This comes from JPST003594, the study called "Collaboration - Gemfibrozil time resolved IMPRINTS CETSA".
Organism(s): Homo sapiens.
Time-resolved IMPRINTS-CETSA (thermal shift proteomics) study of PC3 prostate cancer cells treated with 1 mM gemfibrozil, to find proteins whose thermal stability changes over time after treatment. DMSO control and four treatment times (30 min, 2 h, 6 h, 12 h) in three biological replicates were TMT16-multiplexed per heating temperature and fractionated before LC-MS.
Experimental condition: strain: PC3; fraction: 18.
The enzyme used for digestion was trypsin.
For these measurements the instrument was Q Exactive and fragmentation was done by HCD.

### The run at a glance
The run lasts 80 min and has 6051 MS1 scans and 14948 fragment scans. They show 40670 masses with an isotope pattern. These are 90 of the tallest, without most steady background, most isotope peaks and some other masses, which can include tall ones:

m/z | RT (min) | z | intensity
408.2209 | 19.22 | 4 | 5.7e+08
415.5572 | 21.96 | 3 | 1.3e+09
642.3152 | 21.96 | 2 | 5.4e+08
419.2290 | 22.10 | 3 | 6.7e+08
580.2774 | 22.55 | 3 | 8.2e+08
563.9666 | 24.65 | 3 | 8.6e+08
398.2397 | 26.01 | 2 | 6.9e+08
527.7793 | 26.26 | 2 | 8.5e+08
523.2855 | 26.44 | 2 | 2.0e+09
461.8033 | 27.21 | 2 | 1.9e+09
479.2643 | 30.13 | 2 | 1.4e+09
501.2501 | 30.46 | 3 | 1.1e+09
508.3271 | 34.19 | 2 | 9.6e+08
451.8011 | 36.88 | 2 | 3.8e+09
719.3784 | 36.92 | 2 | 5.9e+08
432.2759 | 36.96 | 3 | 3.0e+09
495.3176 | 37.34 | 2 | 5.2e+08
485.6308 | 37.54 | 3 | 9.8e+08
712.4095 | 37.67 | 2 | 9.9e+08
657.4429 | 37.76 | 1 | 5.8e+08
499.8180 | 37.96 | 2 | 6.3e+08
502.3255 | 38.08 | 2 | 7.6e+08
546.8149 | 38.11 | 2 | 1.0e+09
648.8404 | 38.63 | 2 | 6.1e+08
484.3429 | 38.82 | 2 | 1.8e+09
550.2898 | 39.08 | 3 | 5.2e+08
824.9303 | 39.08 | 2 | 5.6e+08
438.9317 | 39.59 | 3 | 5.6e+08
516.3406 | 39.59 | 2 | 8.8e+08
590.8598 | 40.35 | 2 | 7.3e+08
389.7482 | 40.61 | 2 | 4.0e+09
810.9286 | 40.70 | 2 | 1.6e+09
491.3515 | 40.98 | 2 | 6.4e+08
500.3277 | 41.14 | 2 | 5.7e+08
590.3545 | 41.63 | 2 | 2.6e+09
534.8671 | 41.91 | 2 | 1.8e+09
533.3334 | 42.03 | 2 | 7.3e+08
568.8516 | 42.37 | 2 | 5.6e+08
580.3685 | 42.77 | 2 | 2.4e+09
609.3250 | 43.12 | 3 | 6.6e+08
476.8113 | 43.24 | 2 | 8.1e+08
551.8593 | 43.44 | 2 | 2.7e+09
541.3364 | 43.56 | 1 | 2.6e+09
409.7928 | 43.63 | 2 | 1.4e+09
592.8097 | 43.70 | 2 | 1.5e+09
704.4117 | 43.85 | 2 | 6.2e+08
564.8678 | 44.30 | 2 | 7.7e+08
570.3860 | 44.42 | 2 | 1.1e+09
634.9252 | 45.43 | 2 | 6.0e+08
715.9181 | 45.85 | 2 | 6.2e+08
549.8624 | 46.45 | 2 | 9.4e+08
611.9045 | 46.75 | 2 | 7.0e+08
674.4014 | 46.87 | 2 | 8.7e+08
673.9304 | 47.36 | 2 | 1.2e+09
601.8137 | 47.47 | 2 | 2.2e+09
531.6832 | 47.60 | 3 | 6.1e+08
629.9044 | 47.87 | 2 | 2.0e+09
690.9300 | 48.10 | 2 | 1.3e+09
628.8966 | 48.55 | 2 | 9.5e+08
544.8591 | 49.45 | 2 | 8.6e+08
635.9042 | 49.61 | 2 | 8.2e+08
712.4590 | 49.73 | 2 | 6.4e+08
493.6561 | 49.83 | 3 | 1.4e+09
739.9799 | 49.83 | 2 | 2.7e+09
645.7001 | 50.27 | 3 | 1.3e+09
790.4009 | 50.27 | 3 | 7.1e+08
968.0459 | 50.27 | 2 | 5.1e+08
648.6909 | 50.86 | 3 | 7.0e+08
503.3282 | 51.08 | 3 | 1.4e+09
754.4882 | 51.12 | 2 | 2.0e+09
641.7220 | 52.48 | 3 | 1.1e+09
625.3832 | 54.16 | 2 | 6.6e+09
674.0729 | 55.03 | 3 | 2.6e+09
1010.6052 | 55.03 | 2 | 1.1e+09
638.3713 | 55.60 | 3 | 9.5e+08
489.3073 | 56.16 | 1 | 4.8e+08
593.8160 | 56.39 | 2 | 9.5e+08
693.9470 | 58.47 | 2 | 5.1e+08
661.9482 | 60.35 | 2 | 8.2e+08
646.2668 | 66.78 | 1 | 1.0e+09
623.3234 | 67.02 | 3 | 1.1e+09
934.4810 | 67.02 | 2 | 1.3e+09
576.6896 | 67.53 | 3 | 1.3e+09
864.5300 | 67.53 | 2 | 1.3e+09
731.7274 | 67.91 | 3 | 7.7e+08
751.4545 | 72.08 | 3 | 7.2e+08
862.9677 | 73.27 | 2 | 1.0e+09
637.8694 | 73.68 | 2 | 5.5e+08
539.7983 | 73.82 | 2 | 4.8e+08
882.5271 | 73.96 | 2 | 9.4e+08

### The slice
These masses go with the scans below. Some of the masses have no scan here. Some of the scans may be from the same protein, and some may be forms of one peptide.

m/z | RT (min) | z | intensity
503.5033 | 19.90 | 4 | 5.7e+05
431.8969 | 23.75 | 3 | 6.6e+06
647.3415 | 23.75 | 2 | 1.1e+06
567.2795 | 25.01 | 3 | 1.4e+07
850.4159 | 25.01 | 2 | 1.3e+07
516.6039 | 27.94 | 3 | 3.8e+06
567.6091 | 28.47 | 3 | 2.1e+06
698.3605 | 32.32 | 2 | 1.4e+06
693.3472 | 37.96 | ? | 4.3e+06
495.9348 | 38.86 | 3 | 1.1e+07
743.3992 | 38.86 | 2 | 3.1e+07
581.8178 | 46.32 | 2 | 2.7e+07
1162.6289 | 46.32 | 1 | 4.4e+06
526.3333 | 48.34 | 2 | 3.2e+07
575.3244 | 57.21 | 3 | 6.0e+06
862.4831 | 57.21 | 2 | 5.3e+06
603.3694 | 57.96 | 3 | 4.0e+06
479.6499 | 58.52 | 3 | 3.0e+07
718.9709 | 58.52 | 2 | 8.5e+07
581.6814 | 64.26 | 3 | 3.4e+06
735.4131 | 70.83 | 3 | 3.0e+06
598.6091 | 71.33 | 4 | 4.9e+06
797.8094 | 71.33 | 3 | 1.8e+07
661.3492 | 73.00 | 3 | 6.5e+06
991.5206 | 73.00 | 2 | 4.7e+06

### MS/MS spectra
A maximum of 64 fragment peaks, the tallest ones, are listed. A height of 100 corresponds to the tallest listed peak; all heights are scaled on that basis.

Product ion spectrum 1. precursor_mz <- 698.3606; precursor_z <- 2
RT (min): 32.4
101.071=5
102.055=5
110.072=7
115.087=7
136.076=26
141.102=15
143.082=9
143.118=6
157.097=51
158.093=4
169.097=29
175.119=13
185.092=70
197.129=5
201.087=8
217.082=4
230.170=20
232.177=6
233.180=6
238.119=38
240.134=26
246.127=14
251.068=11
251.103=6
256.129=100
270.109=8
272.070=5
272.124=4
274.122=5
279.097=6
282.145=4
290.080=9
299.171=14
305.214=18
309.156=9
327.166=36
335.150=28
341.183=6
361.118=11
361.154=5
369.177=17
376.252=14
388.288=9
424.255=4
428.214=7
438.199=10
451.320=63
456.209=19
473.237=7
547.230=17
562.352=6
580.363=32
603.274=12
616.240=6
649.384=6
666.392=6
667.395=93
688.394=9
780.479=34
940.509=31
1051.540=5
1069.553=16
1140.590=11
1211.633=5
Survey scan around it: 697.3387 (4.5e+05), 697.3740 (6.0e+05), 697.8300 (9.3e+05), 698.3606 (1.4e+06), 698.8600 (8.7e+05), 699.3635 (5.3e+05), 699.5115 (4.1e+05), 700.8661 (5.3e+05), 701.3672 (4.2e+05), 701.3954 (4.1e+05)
Fragment ions: {"imm(E)": 102.055, "internal-AA-CO": 115.087, "internal-PA-CO": 141.102, "internal-AA": 143.082, "a2": 157.097, "internal-PA": 169.097, "b2": 185.092, "internal-AE": 201.087, "internal-SE": 217.082, "b3-H2O": 238.119, "internal-PAA": 240.134, "internal-C[+57.0215]L-CO": 246.127, "b3": 256.129, "internal-EC[+57.0215]-H2O": 272.070, "internal-AAE": 272.124, "internal-C[+57.0215]L": 274.122, "internal-EC[+57.0215]": 290.080, "a4": 299.171, "whole tag": 305.214, "b4-H2O": 309.156, "b4": 327.166, "internal-AEC[+57.0215]": 361.118, "internal-C[+57.0215]LS": 361.154, "internal-PAAE": 369.177, "a5": 428.214, "b5-H2O": 438.199, "y1": 451.320, "b5": 456.209, "y2-H2O": 562.352, "y2": 580.363, "b6": 616.240, "y3-H2O": 649.384, "y3": 667.395, "y4": 780.479, "y5": 940.509, "y6-H2O": 1051.540, "y6": 1069.553, "y7": 1140.590, "y8": 1211.633}
Match: SPAAEC[+57.0215]LSEK[+304.2071], 99%
Protein: Heat shock protein 75 kDa, mitochondrial (TRAP1, Q12931)

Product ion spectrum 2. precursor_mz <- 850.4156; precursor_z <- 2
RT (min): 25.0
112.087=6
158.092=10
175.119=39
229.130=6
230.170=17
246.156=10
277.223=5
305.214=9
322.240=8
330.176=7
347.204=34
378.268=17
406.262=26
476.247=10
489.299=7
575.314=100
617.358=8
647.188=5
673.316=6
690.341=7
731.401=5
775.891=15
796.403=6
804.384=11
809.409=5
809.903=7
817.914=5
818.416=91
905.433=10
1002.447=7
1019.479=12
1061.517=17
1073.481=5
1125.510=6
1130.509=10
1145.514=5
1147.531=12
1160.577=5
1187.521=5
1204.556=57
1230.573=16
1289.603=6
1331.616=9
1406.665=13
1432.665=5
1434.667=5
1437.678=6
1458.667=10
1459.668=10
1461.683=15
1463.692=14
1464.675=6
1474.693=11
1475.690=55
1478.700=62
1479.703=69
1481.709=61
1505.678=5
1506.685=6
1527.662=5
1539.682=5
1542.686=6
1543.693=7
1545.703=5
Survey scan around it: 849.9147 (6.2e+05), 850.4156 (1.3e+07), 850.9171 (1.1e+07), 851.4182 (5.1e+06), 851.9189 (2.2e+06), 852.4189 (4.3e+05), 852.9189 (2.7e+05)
Fragment ions: {"imm(R-NH3)": 112.087, "y1-NH3": 158.092, "y1": 175.119, "y2-NH3": 229.130, "y2": 246.156, "whole tag": 305.214, "y3-NH3": 330.176, "y3": 347.204, "a1": 378.268, "b1": 406.262, "y4": 476.247, "b2-CH4SO": 489.299, "y5": 575.314, "b3-CH4SO": 617.358, "y6-NH3": 673.316, "y6": 690.341, "b4-CH4SO": 731.401, "y7": 804.384, "precursor-CH4SO++": 818.416, "y8": 905.433, "y9-NH3": 1002.447, "y9": 1019.479, "b7-CH4SO": 1061.517, "b7": 1125.510, "y10-NH3": 1130.509, "y10": 1147.531, "y11-CH4SO": 1230.573}
Match: [+304.2071]-TM[+15.9949]QNTNDVETAR, 99%
Protein: Catenin beta-1 (CTNNB1, P35222)

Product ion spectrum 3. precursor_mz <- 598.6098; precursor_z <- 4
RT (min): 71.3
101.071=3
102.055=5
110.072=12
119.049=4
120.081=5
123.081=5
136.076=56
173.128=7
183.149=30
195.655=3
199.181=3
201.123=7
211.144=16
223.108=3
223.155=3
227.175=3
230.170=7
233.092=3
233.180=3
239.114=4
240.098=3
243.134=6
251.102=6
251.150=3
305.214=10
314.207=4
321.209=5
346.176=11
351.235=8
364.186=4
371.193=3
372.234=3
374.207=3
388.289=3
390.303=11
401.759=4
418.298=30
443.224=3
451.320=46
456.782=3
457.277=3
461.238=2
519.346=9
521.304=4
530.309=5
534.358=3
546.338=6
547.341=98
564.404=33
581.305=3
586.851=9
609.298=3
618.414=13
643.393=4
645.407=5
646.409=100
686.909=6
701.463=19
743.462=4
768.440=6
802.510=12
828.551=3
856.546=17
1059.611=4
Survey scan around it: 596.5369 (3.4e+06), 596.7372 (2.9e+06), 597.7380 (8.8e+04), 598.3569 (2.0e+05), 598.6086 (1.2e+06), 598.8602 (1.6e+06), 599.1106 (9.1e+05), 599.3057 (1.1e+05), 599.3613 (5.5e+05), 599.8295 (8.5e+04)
Fragment ions: {"imm(Q)": 101.071, "imm(E)": 102.055, "imm(H)": 110.072, "imm(Y)": 136.076, "internal-SL-CO": 173.128, "internal-PL-CO": 183.149, "internal-LL-CO": 199.181, "internal-SL": 201.123, "internal-PL": 211.144, "internal-YS-CO": 223.108, "internal-HL-CO": 223.155, "internal-LL": 227.175, "internal-YS-H2O": 233.092, "internal-TH": 239.114, "internal-LE": 243.134, "internal-YS": 251.102, "internal-HL": 251.150, "whole tag": 305.214, "internal-SLL": 314.207, "internal-LYS-H2O": 346.176, "y3++": 351.235, "internal-LYS": 364.186, "internal-LEQ": 371.193, "internal-PLY": 374.207, "a1": 390.303, "y4++": 401.759, "b1": 418.298, "y1": 451.320, "y5-H2O++": 456.782, "y5-NH3++": 457.277, "internal-PLYS": 461.238, "a2": 519.346, "y6-H2O++": 521.304, "y6++": 530.309, "b2": 547.341, "y2": 564.404, "y7++": 586.851, "a3": 618.414, "y8++": 643.393, "b3": 646.409, "y9++": 686.909, "y3": 701.463, "b4": 743.462, "y10++": 768.440, "y4": 802.510, "a5": 828.551, "b5": 856.546, "y6": 1059.611}
Match: [+304.2071]-IEVPLYSLLEQTHLK[+304.2071], 99%
Protein: Heat shock protein 105 kDa (HSPH1, Q92598)

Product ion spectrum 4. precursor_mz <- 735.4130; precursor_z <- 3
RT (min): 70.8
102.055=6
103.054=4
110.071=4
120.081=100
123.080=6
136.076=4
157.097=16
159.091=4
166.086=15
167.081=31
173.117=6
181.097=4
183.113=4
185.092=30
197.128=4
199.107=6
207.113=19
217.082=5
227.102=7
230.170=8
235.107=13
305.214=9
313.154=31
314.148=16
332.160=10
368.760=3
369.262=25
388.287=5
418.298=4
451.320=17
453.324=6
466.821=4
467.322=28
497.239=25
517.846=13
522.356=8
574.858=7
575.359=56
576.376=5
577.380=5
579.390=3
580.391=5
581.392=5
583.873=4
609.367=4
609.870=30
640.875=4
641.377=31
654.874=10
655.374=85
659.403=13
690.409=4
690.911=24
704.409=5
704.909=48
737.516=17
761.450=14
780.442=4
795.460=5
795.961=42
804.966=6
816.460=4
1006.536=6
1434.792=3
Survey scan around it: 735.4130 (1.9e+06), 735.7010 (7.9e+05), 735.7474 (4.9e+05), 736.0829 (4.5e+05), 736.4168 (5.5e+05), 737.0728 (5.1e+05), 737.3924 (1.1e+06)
Fragment ions: {"imm(F)": 120.081, "internal-PS-CO": 157.097, "y1": 166.086, "internal-PS-H2O": 167.081, "internal-PS": 185.092, "internal-PV": 197.128, "internal-SF-CO": 207.113, "internal-TD": 217.082, "internal-SF": 235.107, "whole tag": 305.214, "y2": 313.154, "internal-PSF-H2O": 314.148, "internal-PSF": 332.160, "b1++": 369.262, "b3++": 467.322, "y4": 497.239, "b4++": 517.846, "b5++": 575.359, "b6++": 655.374, "b7++": 704.909, "b1": 737.516, "b8++": 761.450, "b9-H2O++": 795.961, "b9++": 804.966}
Match: [+304.2071]-K[+304.2071]PVTDC[+57.0215]VISVPSFF, 99%
Protein: Heat shock protein 105 kDa (HSPH1, Q92598)

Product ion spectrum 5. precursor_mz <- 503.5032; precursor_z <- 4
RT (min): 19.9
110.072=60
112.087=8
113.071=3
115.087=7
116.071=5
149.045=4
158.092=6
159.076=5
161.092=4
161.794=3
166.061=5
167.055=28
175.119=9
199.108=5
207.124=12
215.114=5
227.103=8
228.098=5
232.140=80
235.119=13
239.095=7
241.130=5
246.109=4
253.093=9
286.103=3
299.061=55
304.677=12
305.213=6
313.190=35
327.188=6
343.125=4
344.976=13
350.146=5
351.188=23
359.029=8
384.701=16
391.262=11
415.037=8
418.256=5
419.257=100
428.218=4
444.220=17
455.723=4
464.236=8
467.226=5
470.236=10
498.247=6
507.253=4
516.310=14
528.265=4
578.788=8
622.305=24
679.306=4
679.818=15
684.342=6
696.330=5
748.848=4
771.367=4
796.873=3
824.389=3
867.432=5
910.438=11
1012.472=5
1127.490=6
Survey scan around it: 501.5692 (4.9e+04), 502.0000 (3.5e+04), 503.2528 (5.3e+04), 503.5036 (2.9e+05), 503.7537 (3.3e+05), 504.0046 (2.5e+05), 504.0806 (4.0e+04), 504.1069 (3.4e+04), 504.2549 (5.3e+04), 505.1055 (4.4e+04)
Fragment ions: {"imm(H)": 110.072, "imm(R-NH3)": 112.087, "y1-NH3": 158.092, "internal-TG": 159.076, "y1": 175.119, "internal-PE-CO": 199.108, "internal-PH-CO": 207.124, "y2-NH3": 215.114, "internal-PE": 227.103, "internal-STG-H2O": 228.098, "y2": 232.140, "internal-PH": 235.119, "internal-STG": 246.109, "internal-HD": 253.093, "whole tag": 305.213, "b3++": 327.188, "internal-PHD": 350.146, "y6++": 351.188, "b4++": 384.701, "a1": 391.262, "b1": 419.257, "b5++": 428.218, "y4": 444.220, "y8-NH3++": 455.723, "y8++": 464.236, "internal-TRPD": 470.236, "b7-H2O++": 498.247, "b7++": 507.253, "b2": 516.310, "y10++": 528.265, "y11++": 578.788, "y12++": 622.305, "y13++": 679.818, "y6-NH3": 684.342, "internal-PETRPD": 696.330, "y15++": 796.873, "y8-NH3": 910.438}
Match: [+304.2071]-NPHDSTGAPETRPDGR, 99%
Protein: Succinate dehydrogenase assembly factor 1, mitochondrial (SDHAF1, A6NFY7)

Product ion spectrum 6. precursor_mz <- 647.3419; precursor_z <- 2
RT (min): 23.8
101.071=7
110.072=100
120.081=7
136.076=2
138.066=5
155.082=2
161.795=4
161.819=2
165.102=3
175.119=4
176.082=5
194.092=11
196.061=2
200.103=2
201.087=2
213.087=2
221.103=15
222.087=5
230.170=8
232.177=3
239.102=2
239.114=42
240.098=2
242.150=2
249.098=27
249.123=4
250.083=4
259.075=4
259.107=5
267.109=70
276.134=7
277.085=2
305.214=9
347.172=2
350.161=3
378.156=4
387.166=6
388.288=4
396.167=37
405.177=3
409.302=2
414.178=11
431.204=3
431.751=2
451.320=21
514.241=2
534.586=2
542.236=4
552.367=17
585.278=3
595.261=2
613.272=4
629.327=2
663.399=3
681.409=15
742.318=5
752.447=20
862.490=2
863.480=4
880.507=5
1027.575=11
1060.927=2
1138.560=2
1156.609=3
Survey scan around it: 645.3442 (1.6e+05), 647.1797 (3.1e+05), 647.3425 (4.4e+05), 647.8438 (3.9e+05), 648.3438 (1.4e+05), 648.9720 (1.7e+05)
Fragment ions: {"imm(Q)": 101.071, "imm(H)": 110.072, "imm(F)": 120.081, "internal-QA": 200.103, "internal-AE": 201.087, "a2": 239.114, "b2-H2O": 249.098, "b2": 267.109, "internal-FQ": 276.134, "whole tag": 305.214, "internal-FQA": 347.172, "internal-EFQ-H2O": 387.166, "b3-H2O": 396.167, "internal-EFQ": 405.177, "b3": 414.178, "y5-H2O++": 431.751, "y1": 451.320, "a4": 514.241, "b4": 542.236, "y2": 552.367, "a5": 585.278, "b5-H2O": 595.261, "b5": 613.272, "y3-H2O": 663.399, "y3": 681.409, "b6": 742.318, "y4": 752.447, "y5-H2O": 862.490, "y5-NH3": 863.480, "y5": 880.507, "y6": 1027.575, "y7": 1156.609}
Match: HEFQAETK[+304.2071], 99%
Protein: Heat shock protein 75 kDa, mitochondrial (TRAP1, Q12931)

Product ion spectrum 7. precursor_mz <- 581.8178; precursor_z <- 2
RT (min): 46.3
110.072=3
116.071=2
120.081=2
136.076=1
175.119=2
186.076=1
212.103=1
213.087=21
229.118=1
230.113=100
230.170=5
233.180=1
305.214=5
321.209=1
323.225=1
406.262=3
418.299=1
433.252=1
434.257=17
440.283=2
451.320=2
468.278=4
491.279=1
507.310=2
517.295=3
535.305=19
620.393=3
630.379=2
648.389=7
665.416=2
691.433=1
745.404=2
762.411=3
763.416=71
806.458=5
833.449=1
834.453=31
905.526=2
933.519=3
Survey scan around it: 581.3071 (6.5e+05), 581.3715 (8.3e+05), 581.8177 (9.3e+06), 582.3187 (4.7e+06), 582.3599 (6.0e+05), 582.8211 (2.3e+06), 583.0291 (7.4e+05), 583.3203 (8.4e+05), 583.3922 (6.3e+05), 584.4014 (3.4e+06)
Fragment ions: {"y2-H2O": 212.103, "y2-NH3": 213.087, "internal-ID": 229.118, "y2": 230.113, "whole tag": 305.214, "a1": 406.262, "b1": 434.257, "a2": 507.310, "b2-H2O": 517.295, "b2": 535.305, "a3": 620.393, "b3-H2O": 630.379, "b3": 648.389, "b4-H2O": 745.404, "b4": 763.416, "a5": 806.458, "b5": 834.453, "a6": 905.526, "b6": 933.519}
Match: [+304.2071]-ETIDAVPN, 99%
Protein: BUB3-interacting and GLEBS motif-containing protein ZNF207 (ZNF207, O43670)

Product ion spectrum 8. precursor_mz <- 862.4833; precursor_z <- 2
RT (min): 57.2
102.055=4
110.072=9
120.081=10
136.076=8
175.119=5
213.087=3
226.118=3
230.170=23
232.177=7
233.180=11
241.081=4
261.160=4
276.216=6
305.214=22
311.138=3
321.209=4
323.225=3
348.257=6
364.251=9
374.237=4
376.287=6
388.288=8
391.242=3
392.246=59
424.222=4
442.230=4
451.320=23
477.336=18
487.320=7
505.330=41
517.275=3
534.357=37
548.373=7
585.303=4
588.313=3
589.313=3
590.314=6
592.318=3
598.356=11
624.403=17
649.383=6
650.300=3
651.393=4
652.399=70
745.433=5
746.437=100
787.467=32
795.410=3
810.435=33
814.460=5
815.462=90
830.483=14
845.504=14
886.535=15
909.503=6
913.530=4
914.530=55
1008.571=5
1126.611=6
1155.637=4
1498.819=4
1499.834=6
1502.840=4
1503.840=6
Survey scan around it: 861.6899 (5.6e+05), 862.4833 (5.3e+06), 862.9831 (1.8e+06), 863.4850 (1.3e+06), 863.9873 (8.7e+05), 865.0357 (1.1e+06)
Fragment ions: {"imm(F)": 120.081, "imm(Y)": 136.076, "internal-PD": 213.087, "internal-IF": 261.160, "whole tag": 305.214, "internal-FY": 311.138, "a1": 364.251, "b1": 392.246, "internal-IFY": 424.222, "y1": 451.320, "a2": 477.336, "b2-H2O": 487.320, "b2": 505.330, "y2-CH4SO": 534.357, "y2": 598.356, "a3": 624.403, "y3-CH4SO": 649.383, "b3": 652.399, "y4-CH4SO": 746.437, "a4": 787.467, "y4": 810.435, "b4": 815.462, "precursor-CH4SO++": 830.483, "y5-CH4SO": 845.504, "a5": 886.535, "y5": 909.503, "b5": 914.530, "y6-CH4SO": 1008.571, "b7": 1126.611, "y7-CH4SO": 1155.637}
Match: [+304.2071]-SIFYVPDM[+15.9949]K[+304.2071], 99%
Protein: Heat shock protein 75 kDa, mitochondrial (TRAP1, Q12931)

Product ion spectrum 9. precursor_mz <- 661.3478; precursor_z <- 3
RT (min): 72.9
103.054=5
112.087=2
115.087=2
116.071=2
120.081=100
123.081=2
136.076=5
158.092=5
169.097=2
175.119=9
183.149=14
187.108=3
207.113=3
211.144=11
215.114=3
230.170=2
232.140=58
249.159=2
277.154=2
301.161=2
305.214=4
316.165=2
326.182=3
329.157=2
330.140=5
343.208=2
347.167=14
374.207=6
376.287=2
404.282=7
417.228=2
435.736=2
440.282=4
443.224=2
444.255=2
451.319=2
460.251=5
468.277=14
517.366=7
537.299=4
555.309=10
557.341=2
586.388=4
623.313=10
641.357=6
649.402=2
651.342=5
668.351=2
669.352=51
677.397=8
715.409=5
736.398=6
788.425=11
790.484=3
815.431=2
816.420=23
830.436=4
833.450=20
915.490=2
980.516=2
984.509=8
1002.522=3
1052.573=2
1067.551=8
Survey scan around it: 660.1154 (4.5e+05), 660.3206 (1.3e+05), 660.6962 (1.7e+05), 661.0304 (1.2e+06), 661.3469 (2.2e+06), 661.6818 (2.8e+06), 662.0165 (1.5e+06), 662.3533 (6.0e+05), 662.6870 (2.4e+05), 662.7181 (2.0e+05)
Fragment ions: {"imm(R-NH3)": 112.087, "imm(F)": 120.081, "imm(Y)": 136.076, "y1-NH3": 158.092, "internal-VS-H2O": 169.097, "y1": 175.119, "internal-PL-CO": 183.149, "internal-VS": 187.108, "internal-PL": 211.144, "y2-NH3": 215.114, "y2": 232.140, "internal-LY-CO": 249.159, "internal-LY": 277.154, "whole tag": 305.214, "y3-H2O": 329.157, "y3-NH3": 330.140, "y3": 347.167, "internal-PLY": 374.207, "y7++": 417.228, "a1": 440.282, "y4-NH3": 443.224, "y4": 460.251, "b1": 468.277, "b2-H2O": 537.299, "b2": 555.309, "y5": 623.313, "a3": 641.357, "b3-H2O": 651.342, "b3": 669.352, "y6": 736.398, "a4": 788.425, "b4": 816.420, "y7": 833.450, "b5": 915.490, "y8": 980.516, "b6-H2O": 984.509, "b6": 1002.522, "y9": 1067.551}
Match: [+304.2071]-YSNFVSFPLYLN[+0.9840]GR, 99%
Protein: Heat shock protein 75 kDa, mitochondrial (TRAP1, Q12931)

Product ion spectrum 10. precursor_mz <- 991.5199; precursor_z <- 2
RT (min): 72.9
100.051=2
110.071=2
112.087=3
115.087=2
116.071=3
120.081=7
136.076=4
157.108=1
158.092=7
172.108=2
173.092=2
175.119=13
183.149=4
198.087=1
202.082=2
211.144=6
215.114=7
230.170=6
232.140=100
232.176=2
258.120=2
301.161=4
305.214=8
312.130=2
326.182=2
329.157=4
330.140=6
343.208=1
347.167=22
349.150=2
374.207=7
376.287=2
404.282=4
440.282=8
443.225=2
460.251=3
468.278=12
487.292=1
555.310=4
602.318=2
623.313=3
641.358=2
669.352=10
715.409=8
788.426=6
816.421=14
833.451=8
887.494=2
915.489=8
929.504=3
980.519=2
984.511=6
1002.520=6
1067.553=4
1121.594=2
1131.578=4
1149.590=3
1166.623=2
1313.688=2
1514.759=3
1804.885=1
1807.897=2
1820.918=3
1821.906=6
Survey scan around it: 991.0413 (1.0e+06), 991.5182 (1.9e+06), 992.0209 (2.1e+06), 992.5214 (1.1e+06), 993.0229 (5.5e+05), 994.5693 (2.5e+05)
Same neutral mass as scan 9, in a different charge state and at about the same time. Recurring here: scan 9's y1, y2, y3, y4, y5, y7, y8 and y9.
Fragment ions: {"imm(R-NH3)": 112.087, "imm(F)": 120.081, "imm(Y)": 136.076, "y1-H2O": 157.108, "y1-NH3": 158.092, "y1": 175.119, "internal-PL-CO": 183.149, "internal-SN": 202.082, "internal-PL": 211.144, "y2-NH3": 215.114, "y2": 232.140, "whole tag": 305.214, "y3-H2O": 329.157, "y3-NH3": 330.140, "y3": 347.167, "internal-SNF": 349.150, "internal-PLY": 374.207, "a1": 440.282, "y4-NH3": 443.225, "y4": 460.251, "b1": 468.278, "internal-PLYL": 487.292, "b2": 555.310, "internal-PLYLN[+0.9840]": 602.318, "y5": 623.313, "a3": 641.358, "b3": 669.352, "a4": 788.426, "b4": 816.421, "y7": 833.451, "a5": 887.494, "b5": 915.489, "y8": 980.519, "b6-H2O": 984.511, "b6": 1002.520, "y9": 1067.553, "a7": 1121.594, "b7-H2O": 1131.578, "b7": 1149.590, "y10": 1166.623, "y11": 1313.688, "y13": 1514.759}
Match: [+304.2071]-YSNFVSFPLYLN[+0.9840]GR, 99%
Protein: Heat shock protein 75 kDa, mitochondrial (TRAP1, Q12931)

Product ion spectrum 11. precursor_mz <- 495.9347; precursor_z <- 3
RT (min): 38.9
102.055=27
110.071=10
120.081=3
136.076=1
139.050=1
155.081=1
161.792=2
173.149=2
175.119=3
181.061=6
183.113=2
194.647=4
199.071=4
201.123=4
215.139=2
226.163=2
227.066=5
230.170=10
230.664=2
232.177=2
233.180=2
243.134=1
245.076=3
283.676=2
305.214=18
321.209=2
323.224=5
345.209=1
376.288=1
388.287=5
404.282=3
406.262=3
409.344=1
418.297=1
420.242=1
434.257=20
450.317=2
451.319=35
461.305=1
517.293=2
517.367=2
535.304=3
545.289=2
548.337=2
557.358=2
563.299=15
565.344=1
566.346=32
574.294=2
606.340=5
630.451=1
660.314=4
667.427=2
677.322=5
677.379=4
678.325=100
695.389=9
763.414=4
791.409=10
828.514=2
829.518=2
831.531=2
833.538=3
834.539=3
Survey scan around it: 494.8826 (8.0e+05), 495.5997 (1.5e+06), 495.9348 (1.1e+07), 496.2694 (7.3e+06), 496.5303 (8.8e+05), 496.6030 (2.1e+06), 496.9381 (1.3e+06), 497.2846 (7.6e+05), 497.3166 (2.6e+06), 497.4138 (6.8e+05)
Fragment ions: {"imm(E)": 102.055, "internal-LE-CO": 215.139, "y1++": 226.163, "internal-ED-H2O": 227.066, "internal-LE": 243.134, "internal-ED": 245.076, "y2++": 283.676, "whole tag": 305.214, "a1": 406.262, "b1": 434.257, "y1": 451.319, "a2": 535.304, "b2-H2O": 545.289, "y2-H2O": 548.337, "b2": 563.299, "y2": 566.346, "b3-H2O": 660.314, "y3-H2O": 677.379, "b3": 678.325, "y3": 695.389, "a4": 763.414, "b4": 791.409}
Match: [+304.2071]-EEDLEDK[+304.2071], 99%
Protein: Heat shock protein 105 kDa (HSPH1, Q92598)

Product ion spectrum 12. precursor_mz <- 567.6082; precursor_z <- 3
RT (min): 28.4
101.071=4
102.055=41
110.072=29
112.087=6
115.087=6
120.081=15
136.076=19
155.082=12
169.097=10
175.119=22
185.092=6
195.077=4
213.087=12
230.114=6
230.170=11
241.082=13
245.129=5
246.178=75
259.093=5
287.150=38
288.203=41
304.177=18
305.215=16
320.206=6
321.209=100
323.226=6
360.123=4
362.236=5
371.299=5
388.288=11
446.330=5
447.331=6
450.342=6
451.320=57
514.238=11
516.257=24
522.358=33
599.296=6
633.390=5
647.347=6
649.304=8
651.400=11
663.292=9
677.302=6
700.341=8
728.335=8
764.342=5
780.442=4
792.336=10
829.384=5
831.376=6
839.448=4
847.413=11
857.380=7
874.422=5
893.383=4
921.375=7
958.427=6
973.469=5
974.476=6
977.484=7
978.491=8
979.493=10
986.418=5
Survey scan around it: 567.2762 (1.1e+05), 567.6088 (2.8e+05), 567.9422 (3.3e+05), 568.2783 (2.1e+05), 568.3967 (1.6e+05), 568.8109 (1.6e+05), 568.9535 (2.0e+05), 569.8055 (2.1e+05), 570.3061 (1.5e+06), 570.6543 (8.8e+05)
Fragment ions: {"imm(E)": 102.055, "imm(R-NH3)": 112.087, "imm(F)": 120.081, "b2-NH3": 287.150, "b2": 304.177, "whole tag": 305.215, "internal-PDM[+15.9949]": 360.123, "y1": 451.320, "b4": 516.257, "y2": 522.358, "b5-CH4SO": 599.296, "y3-H2O": 633.390, "y3": 651.400, "b5": 663.292, "b6-CH4SO": 728.335, "a6": 764.342, "y4": 780.442, "b6": 792.336, "b7-CH4SO": 857.380, "a7": 893.383, "b7": 921.375, "b8-CH4SO": 986.418}
Match: FRPDM[+15.9949]EEEEAK[+304.2071], 99%
Protein: Proteasome subunit beta type-7 (PSMB7, Q99436)

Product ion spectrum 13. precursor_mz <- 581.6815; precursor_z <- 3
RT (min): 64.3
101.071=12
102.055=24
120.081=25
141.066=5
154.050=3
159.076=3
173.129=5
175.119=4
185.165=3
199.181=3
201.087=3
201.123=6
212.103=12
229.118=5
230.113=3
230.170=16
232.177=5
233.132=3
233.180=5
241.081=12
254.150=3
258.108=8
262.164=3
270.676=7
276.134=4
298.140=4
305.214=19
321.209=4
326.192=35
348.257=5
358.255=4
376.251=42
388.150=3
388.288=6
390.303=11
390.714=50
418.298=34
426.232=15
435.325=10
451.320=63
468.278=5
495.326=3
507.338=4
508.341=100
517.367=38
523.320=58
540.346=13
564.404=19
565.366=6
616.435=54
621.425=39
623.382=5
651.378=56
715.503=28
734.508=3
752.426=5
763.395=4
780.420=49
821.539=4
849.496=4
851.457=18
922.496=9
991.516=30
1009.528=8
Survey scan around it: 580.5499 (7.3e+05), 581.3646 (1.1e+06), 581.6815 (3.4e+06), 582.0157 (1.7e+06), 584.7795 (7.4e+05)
Fragment ions: {"imm(Q)": 101.071, "imm(E)": 102.055, "imm(F)": 120.081, "internal-AS-H2O": 141.066, "internal-AS": 159.076, "internal-SL-CO": 173.129, "internal-EA": 201.087, "internal-SL": 201.123, "internal-AAS-H2O": 212.103, "internal-AAS": 230.113, "internal-QE": 258.108, "internal-FQ": 276.134, "whole tag": 305.214, "a1": 348.257, "b1": 376.251, "y1": 451.320, "a2": 495.326, "y2": 508.341, "b2": 523.320, "y3": 621.425, "a3": 623.382, "b3": 651.378, "y4": 734.508, "a4": 752.426, "b4-NH3": 763.395, "b4": 780.420, "y5": 821.539, "b5": 851.457, "b6": 922.496, "b7-H2O": 991.516, "b7": 1009.528}
Match: [+304.2071]-AFQEAASLLGK[+304.2071], 99%
Protein: Nuclear autoantigenic sperm protein (NASP, P49321)

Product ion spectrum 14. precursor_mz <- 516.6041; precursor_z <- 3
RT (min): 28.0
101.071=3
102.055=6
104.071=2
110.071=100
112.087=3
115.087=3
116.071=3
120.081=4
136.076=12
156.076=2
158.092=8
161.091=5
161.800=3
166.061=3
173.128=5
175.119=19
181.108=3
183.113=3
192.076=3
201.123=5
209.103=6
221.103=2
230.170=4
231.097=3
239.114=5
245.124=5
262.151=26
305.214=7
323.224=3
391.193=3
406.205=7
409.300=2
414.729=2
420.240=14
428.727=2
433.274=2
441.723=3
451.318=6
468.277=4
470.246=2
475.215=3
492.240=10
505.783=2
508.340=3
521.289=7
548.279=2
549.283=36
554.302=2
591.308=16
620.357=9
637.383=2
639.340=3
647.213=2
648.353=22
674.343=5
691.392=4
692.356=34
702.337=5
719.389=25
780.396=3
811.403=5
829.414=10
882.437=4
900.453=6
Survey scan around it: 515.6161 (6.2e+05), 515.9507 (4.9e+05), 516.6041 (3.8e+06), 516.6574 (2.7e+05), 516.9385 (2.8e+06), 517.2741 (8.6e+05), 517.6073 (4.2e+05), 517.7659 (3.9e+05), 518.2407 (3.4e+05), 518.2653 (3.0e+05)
Fragment ions: {"imm(E)": 102.055, "imm(H)": 110.071, "imm(R-NH3)": 112.087, "y1-NH3": 158.092, "internal-TV-CO": 173.128, "y1": 175.119, "internal-AH-CO": 181.108, "internal-TV-H2O": 183.113, "internal-TV": 201.123, "internal-AH": 209.103, "internal-HT-H2O": 221.103, "internal-TE": 231.097, "internal-HT": 239.114, "y2-NH3": 245.124, "y2": 262.151, "whole tag": 305.214, "y3": 391.193, "y7-H2O++": 406.205, "b1": 420.240, "b5++": 428.727, "y8-H2O++": 441.723, "b6-H2O++": 470.246, "y4-NH3": 475.215, "y4": 492.240, "a2": 521.289, "b2": 549.283, "y5": 591.308, "a3": 620.357, "b3": 648.353, "y6-H2O": 674.343, "a4": 691.392, "y6": 692.356, "b4": 719.389, "y7-H2O": 811.403, "y7": 829.414, "y8-H2O": 882.437, "y8": 900.453}
Match: [+304.2071]-DEVAHTVTESR, 99%
Protein: RAC-beta serine/threonine-protein kinase (AKT2, P31751)

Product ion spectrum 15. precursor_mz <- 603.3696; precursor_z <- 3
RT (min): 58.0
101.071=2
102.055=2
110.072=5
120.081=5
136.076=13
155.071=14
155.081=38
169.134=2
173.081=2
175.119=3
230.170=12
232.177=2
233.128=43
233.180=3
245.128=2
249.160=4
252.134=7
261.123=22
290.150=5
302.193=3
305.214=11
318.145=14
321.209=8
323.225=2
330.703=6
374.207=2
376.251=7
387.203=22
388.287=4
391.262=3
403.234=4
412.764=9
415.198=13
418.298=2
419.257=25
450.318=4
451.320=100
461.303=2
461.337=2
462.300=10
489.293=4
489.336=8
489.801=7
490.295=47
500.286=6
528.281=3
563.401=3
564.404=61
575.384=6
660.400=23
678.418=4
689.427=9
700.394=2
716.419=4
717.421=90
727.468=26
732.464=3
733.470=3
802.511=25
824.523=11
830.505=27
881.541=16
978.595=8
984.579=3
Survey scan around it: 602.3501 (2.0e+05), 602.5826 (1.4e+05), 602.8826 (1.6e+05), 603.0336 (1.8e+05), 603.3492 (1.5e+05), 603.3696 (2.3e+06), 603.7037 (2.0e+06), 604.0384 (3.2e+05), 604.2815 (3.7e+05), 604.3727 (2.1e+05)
Fragment ions: {"imm(Y)": 136.076, "internal-PG": 155.081, "internal-PY-CO": 233.128, "internal-PGP": 252.134, "internal-PY": 261.123, "whole tag": 305.214, "internal-GPY": 318.145, "internal-PYI": 374.207, "a1": 391.262, "y4++": 412.764, "internal-PGPY": 415.198, "b1": 419.257, "y1": 451.320, "a2": 462.300, "y6++": 489.801, "b2": 490.295, "internal-PGPYI": 528.281, "y2": 564.404, "a3": 575.384, "b4": 660.400, "a5": 689.427, "b5-NH3": 700.394, "b5": 717.421, "y3": 727.468, "a6": 802.511, "y4": 824.523, "b6": 830.505, "y5": 881.541, "y6": 978.595, "b8": 984.579}
Match: [+304.2071]-NALGGLPGPYIK[+304.2071], 99%
Protein: Inosine triphosphate pyrophosphatase (ITPA, Q9BY32)

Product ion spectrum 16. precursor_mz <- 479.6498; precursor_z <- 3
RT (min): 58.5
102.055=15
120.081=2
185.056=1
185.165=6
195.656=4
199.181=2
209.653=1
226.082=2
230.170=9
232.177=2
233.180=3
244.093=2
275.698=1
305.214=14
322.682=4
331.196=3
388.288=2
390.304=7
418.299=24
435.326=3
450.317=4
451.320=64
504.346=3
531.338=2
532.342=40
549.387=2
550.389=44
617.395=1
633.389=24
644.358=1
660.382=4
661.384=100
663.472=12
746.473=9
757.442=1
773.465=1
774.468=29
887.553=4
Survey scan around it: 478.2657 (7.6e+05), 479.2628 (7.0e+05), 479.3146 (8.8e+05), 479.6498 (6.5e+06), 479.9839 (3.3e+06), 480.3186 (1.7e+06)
Fragment ions: {"imm(E)": 102.055, "internal-NE-H2O": 226.082, "internal-NE": 244.093, "y2++": 275.698, "whole tag": 305.214, "a1": 390.304, "b1": 418.299, "y1": 451.320, "a2": 504.346, "b2": 532.342, "y2": 550.389, "a3": 633.389, "b3-NH3": 644.358, "b3": 661.384, "y3": 663.472, "a4": 746.473, "b4-NH3": 757.442, "b4": 774.468, "b5": 887.553}
Match: [+304.2071]-LNELLVK[+304.2071], 99%
Protein: Heat shock protein 75 kDa, mitochondrial (TRAP1, Q12931)

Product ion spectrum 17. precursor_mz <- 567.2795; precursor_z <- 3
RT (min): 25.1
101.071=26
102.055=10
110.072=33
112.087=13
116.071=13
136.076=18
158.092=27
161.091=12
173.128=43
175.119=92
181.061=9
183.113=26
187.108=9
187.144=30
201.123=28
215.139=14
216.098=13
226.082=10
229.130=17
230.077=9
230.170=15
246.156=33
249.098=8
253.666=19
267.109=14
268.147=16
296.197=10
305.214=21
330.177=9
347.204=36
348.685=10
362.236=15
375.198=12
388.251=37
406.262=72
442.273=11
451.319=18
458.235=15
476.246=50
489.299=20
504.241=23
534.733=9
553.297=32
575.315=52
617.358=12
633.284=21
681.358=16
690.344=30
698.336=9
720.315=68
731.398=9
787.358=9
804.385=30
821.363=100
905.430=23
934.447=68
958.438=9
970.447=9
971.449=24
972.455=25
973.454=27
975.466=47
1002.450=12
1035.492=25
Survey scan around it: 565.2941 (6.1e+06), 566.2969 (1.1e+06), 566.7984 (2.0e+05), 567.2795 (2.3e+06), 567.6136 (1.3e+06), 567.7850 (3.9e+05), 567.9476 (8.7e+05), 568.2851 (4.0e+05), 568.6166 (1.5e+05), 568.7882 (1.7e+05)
Same neutral mass as scan 2, at another charge and at about the same time. The peaks in common include scan 2's y1, y2, y3, y4, y5, y6, y7 and y8.
Fragment ions: {"imm(Q)": 101.071, "imm(E)": 102.055, "imm(R-NH3)": 112.087, "y1-NH3": 158.092, "y1": 175.119, "y2-NH3": 229.130, "y2": 246.156, "whole tag": 305.214, "y3-NH3": 330.177, "y3": 347.204, "b1": 406.262, "y4-H2O": 458.235, "y4": 476.246, "b2-CH4SO": 489.299, "b2": 553.297, "y5": 575.315, "b3-CH4SO": 617.358, "b3": 681.358, "y6": 690.344, "b4-CH4SO": 731.398, "y7-NH3": 787.358, "y7": 804.385, "y8": 905.430, "y9-NH3": 1002.450}
Match: [+304.2071]-TM[+15.9949]QNTNDVETAR, 99%
Protein: Catenin beta-1 (CTNNB1, P35222)

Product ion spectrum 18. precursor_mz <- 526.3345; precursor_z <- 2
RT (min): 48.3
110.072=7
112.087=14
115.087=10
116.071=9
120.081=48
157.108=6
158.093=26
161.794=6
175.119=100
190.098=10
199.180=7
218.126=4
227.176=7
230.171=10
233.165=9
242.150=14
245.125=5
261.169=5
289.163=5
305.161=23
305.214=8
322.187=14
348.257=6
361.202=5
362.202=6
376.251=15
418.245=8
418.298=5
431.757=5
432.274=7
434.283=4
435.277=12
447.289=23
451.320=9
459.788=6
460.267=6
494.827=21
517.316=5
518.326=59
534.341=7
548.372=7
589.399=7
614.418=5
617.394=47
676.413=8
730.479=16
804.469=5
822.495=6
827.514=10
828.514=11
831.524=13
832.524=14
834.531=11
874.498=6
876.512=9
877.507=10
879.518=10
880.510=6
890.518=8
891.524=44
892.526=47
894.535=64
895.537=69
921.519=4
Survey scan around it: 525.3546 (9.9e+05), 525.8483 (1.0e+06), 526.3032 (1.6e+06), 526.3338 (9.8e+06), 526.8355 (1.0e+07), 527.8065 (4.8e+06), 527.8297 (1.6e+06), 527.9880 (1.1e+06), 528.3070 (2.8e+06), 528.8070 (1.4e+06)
Fragment ions: {"imm(R-NH3)": 112.087, "imm(F)": 120.081, "y1-H2O": 157.108, "y1-NH3": 158.093, "y1": 175.119, "internal-AAV": 242.150, "y2-NH3": 305.161, "whole tag": 305.214, "y2": 322.187, "a1": 348.257, "b1": 376.251, "y3-NH3": 418.245, "b2": 447.289, "y4-NH3": 517.316, "b3": 518.326, "y4": 534.341, "a4": 589.399, "b4": 617.394, "y6": 676.413, "b5": 730.479}
Match: [+304.2071]-AAAVLFR, 99%
Protein: Catenin beta-1 (CTNNB1, P35222) (or a close relative)

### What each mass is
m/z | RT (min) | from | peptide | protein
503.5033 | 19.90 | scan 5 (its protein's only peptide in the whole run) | [+304.2071]-NPHDSTGAPETRPDGR | SDHAF1 (rests on one peptide)
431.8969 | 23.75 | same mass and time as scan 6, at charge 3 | HEFQAETK[+304.2071] | TRAP1
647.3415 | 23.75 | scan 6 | HEFQAETK[+304.2071] | TRAP1
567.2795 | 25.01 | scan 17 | [+304.2071]-TM[+15.9949]QNTNDVETAR | CTNNB1
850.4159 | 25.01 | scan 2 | [+304.2071]-TM[+15.9949]QNTNDVETAR | CTNNB1
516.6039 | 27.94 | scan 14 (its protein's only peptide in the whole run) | [+304.2071]-DEVAHTVTESR | AKT2 (rests on one peptide)
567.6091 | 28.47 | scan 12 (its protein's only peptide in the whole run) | FRPDM[+15.9949]EEEEAK[+304.2071] | PSMB7 (rests on one peptide)
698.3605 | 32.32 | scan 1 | SPAAEC[+57.0215]LSEK[+304.2071] | TRAP1
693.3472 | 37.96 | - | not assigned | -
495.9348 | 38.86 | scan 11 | [+304.2071]-EEDLEDK[+304.2071] | HSPH1
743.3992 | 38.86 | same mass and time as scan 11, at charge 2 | [+304.2071]-EEDLEDK[+304.2071] | HSPH1
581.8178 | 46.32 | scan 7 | [+304.2071]-ETIDAVPN | ZNF207
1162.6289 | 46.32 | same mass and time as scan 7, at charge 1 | [+304.2071]-ETIDAVPN | ZNF207
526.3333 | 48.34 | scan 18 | [+304.2071]-AAAVLFR | CTNNB1 (or a close relative)
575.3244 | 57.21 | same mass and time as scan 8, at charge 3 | [+304.2071]-SIFYVPDM[+15.9949]K[+304.2071] | TRAP1
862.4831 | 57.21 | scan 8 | [+304.2071]-SIFYVPDM[+15.9949]K[+304.2071] | TRAP1
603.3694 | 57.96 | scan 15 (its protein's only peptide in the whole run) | [+304.2071]-NALGGLPGPYIK[+304.2071] | ITPA (rests on one peptide)
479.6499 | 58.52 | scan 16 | [+304.2071]-LNELLVK[+304.2071] | TRAP1
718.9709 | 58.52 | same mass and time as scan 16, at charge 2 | [+304.2071]-LNELLVK[+304.2071] | TRAP1
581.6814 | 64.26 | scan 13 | [+304.2071]-AFQEAASLLGK[+304.2071] | NASP
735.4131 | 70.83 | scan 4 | [+304.2071]-K[+304.2071]PVTDC[+57.0215]VISVPSFF | HSPH1
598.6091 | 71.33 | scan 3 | [+304.2071]-IEVPLYSLLEQTHLK[+304.2071] | HSPH1
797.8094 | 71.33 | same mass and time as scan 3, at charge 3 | [+304.2071]-IEVPLYSLLEQTHLK[+304.2071] | HSPH1
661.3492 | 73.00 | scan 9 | [+304.2071]-YSNFVSFPLYLN[+0.9840]GR | TRAP1
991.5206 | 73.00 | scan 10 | [+304.2071]-YSNFVSFPLYLN[+0.9840]GR | TRAP1

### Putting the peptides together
- Scans 1, 6, 8, 9, 10 and 16: 5 peptides of Heat shock protein 75 kDa, mitochondrial (TRAP1, Q12931). These scans cover residues 88-95, 277-290, 341-349, 568-577 and 693-699 of its 704 residues.
- Scans 2, 17 and 18: 2 peptides of Catenin beta-1 (CTNNB1, P35222). These scans cover residues 201-212 and 655-661 of its 781 residues. 1 of the peptides could also come from a close relative.
- Scans 3, 4 and 11: 3 peptides of Heat shock protein 105 kDa (HSPH1, Q92598). These scans cover residues 135-148, 317-331 and 825-831 of its 858 residues.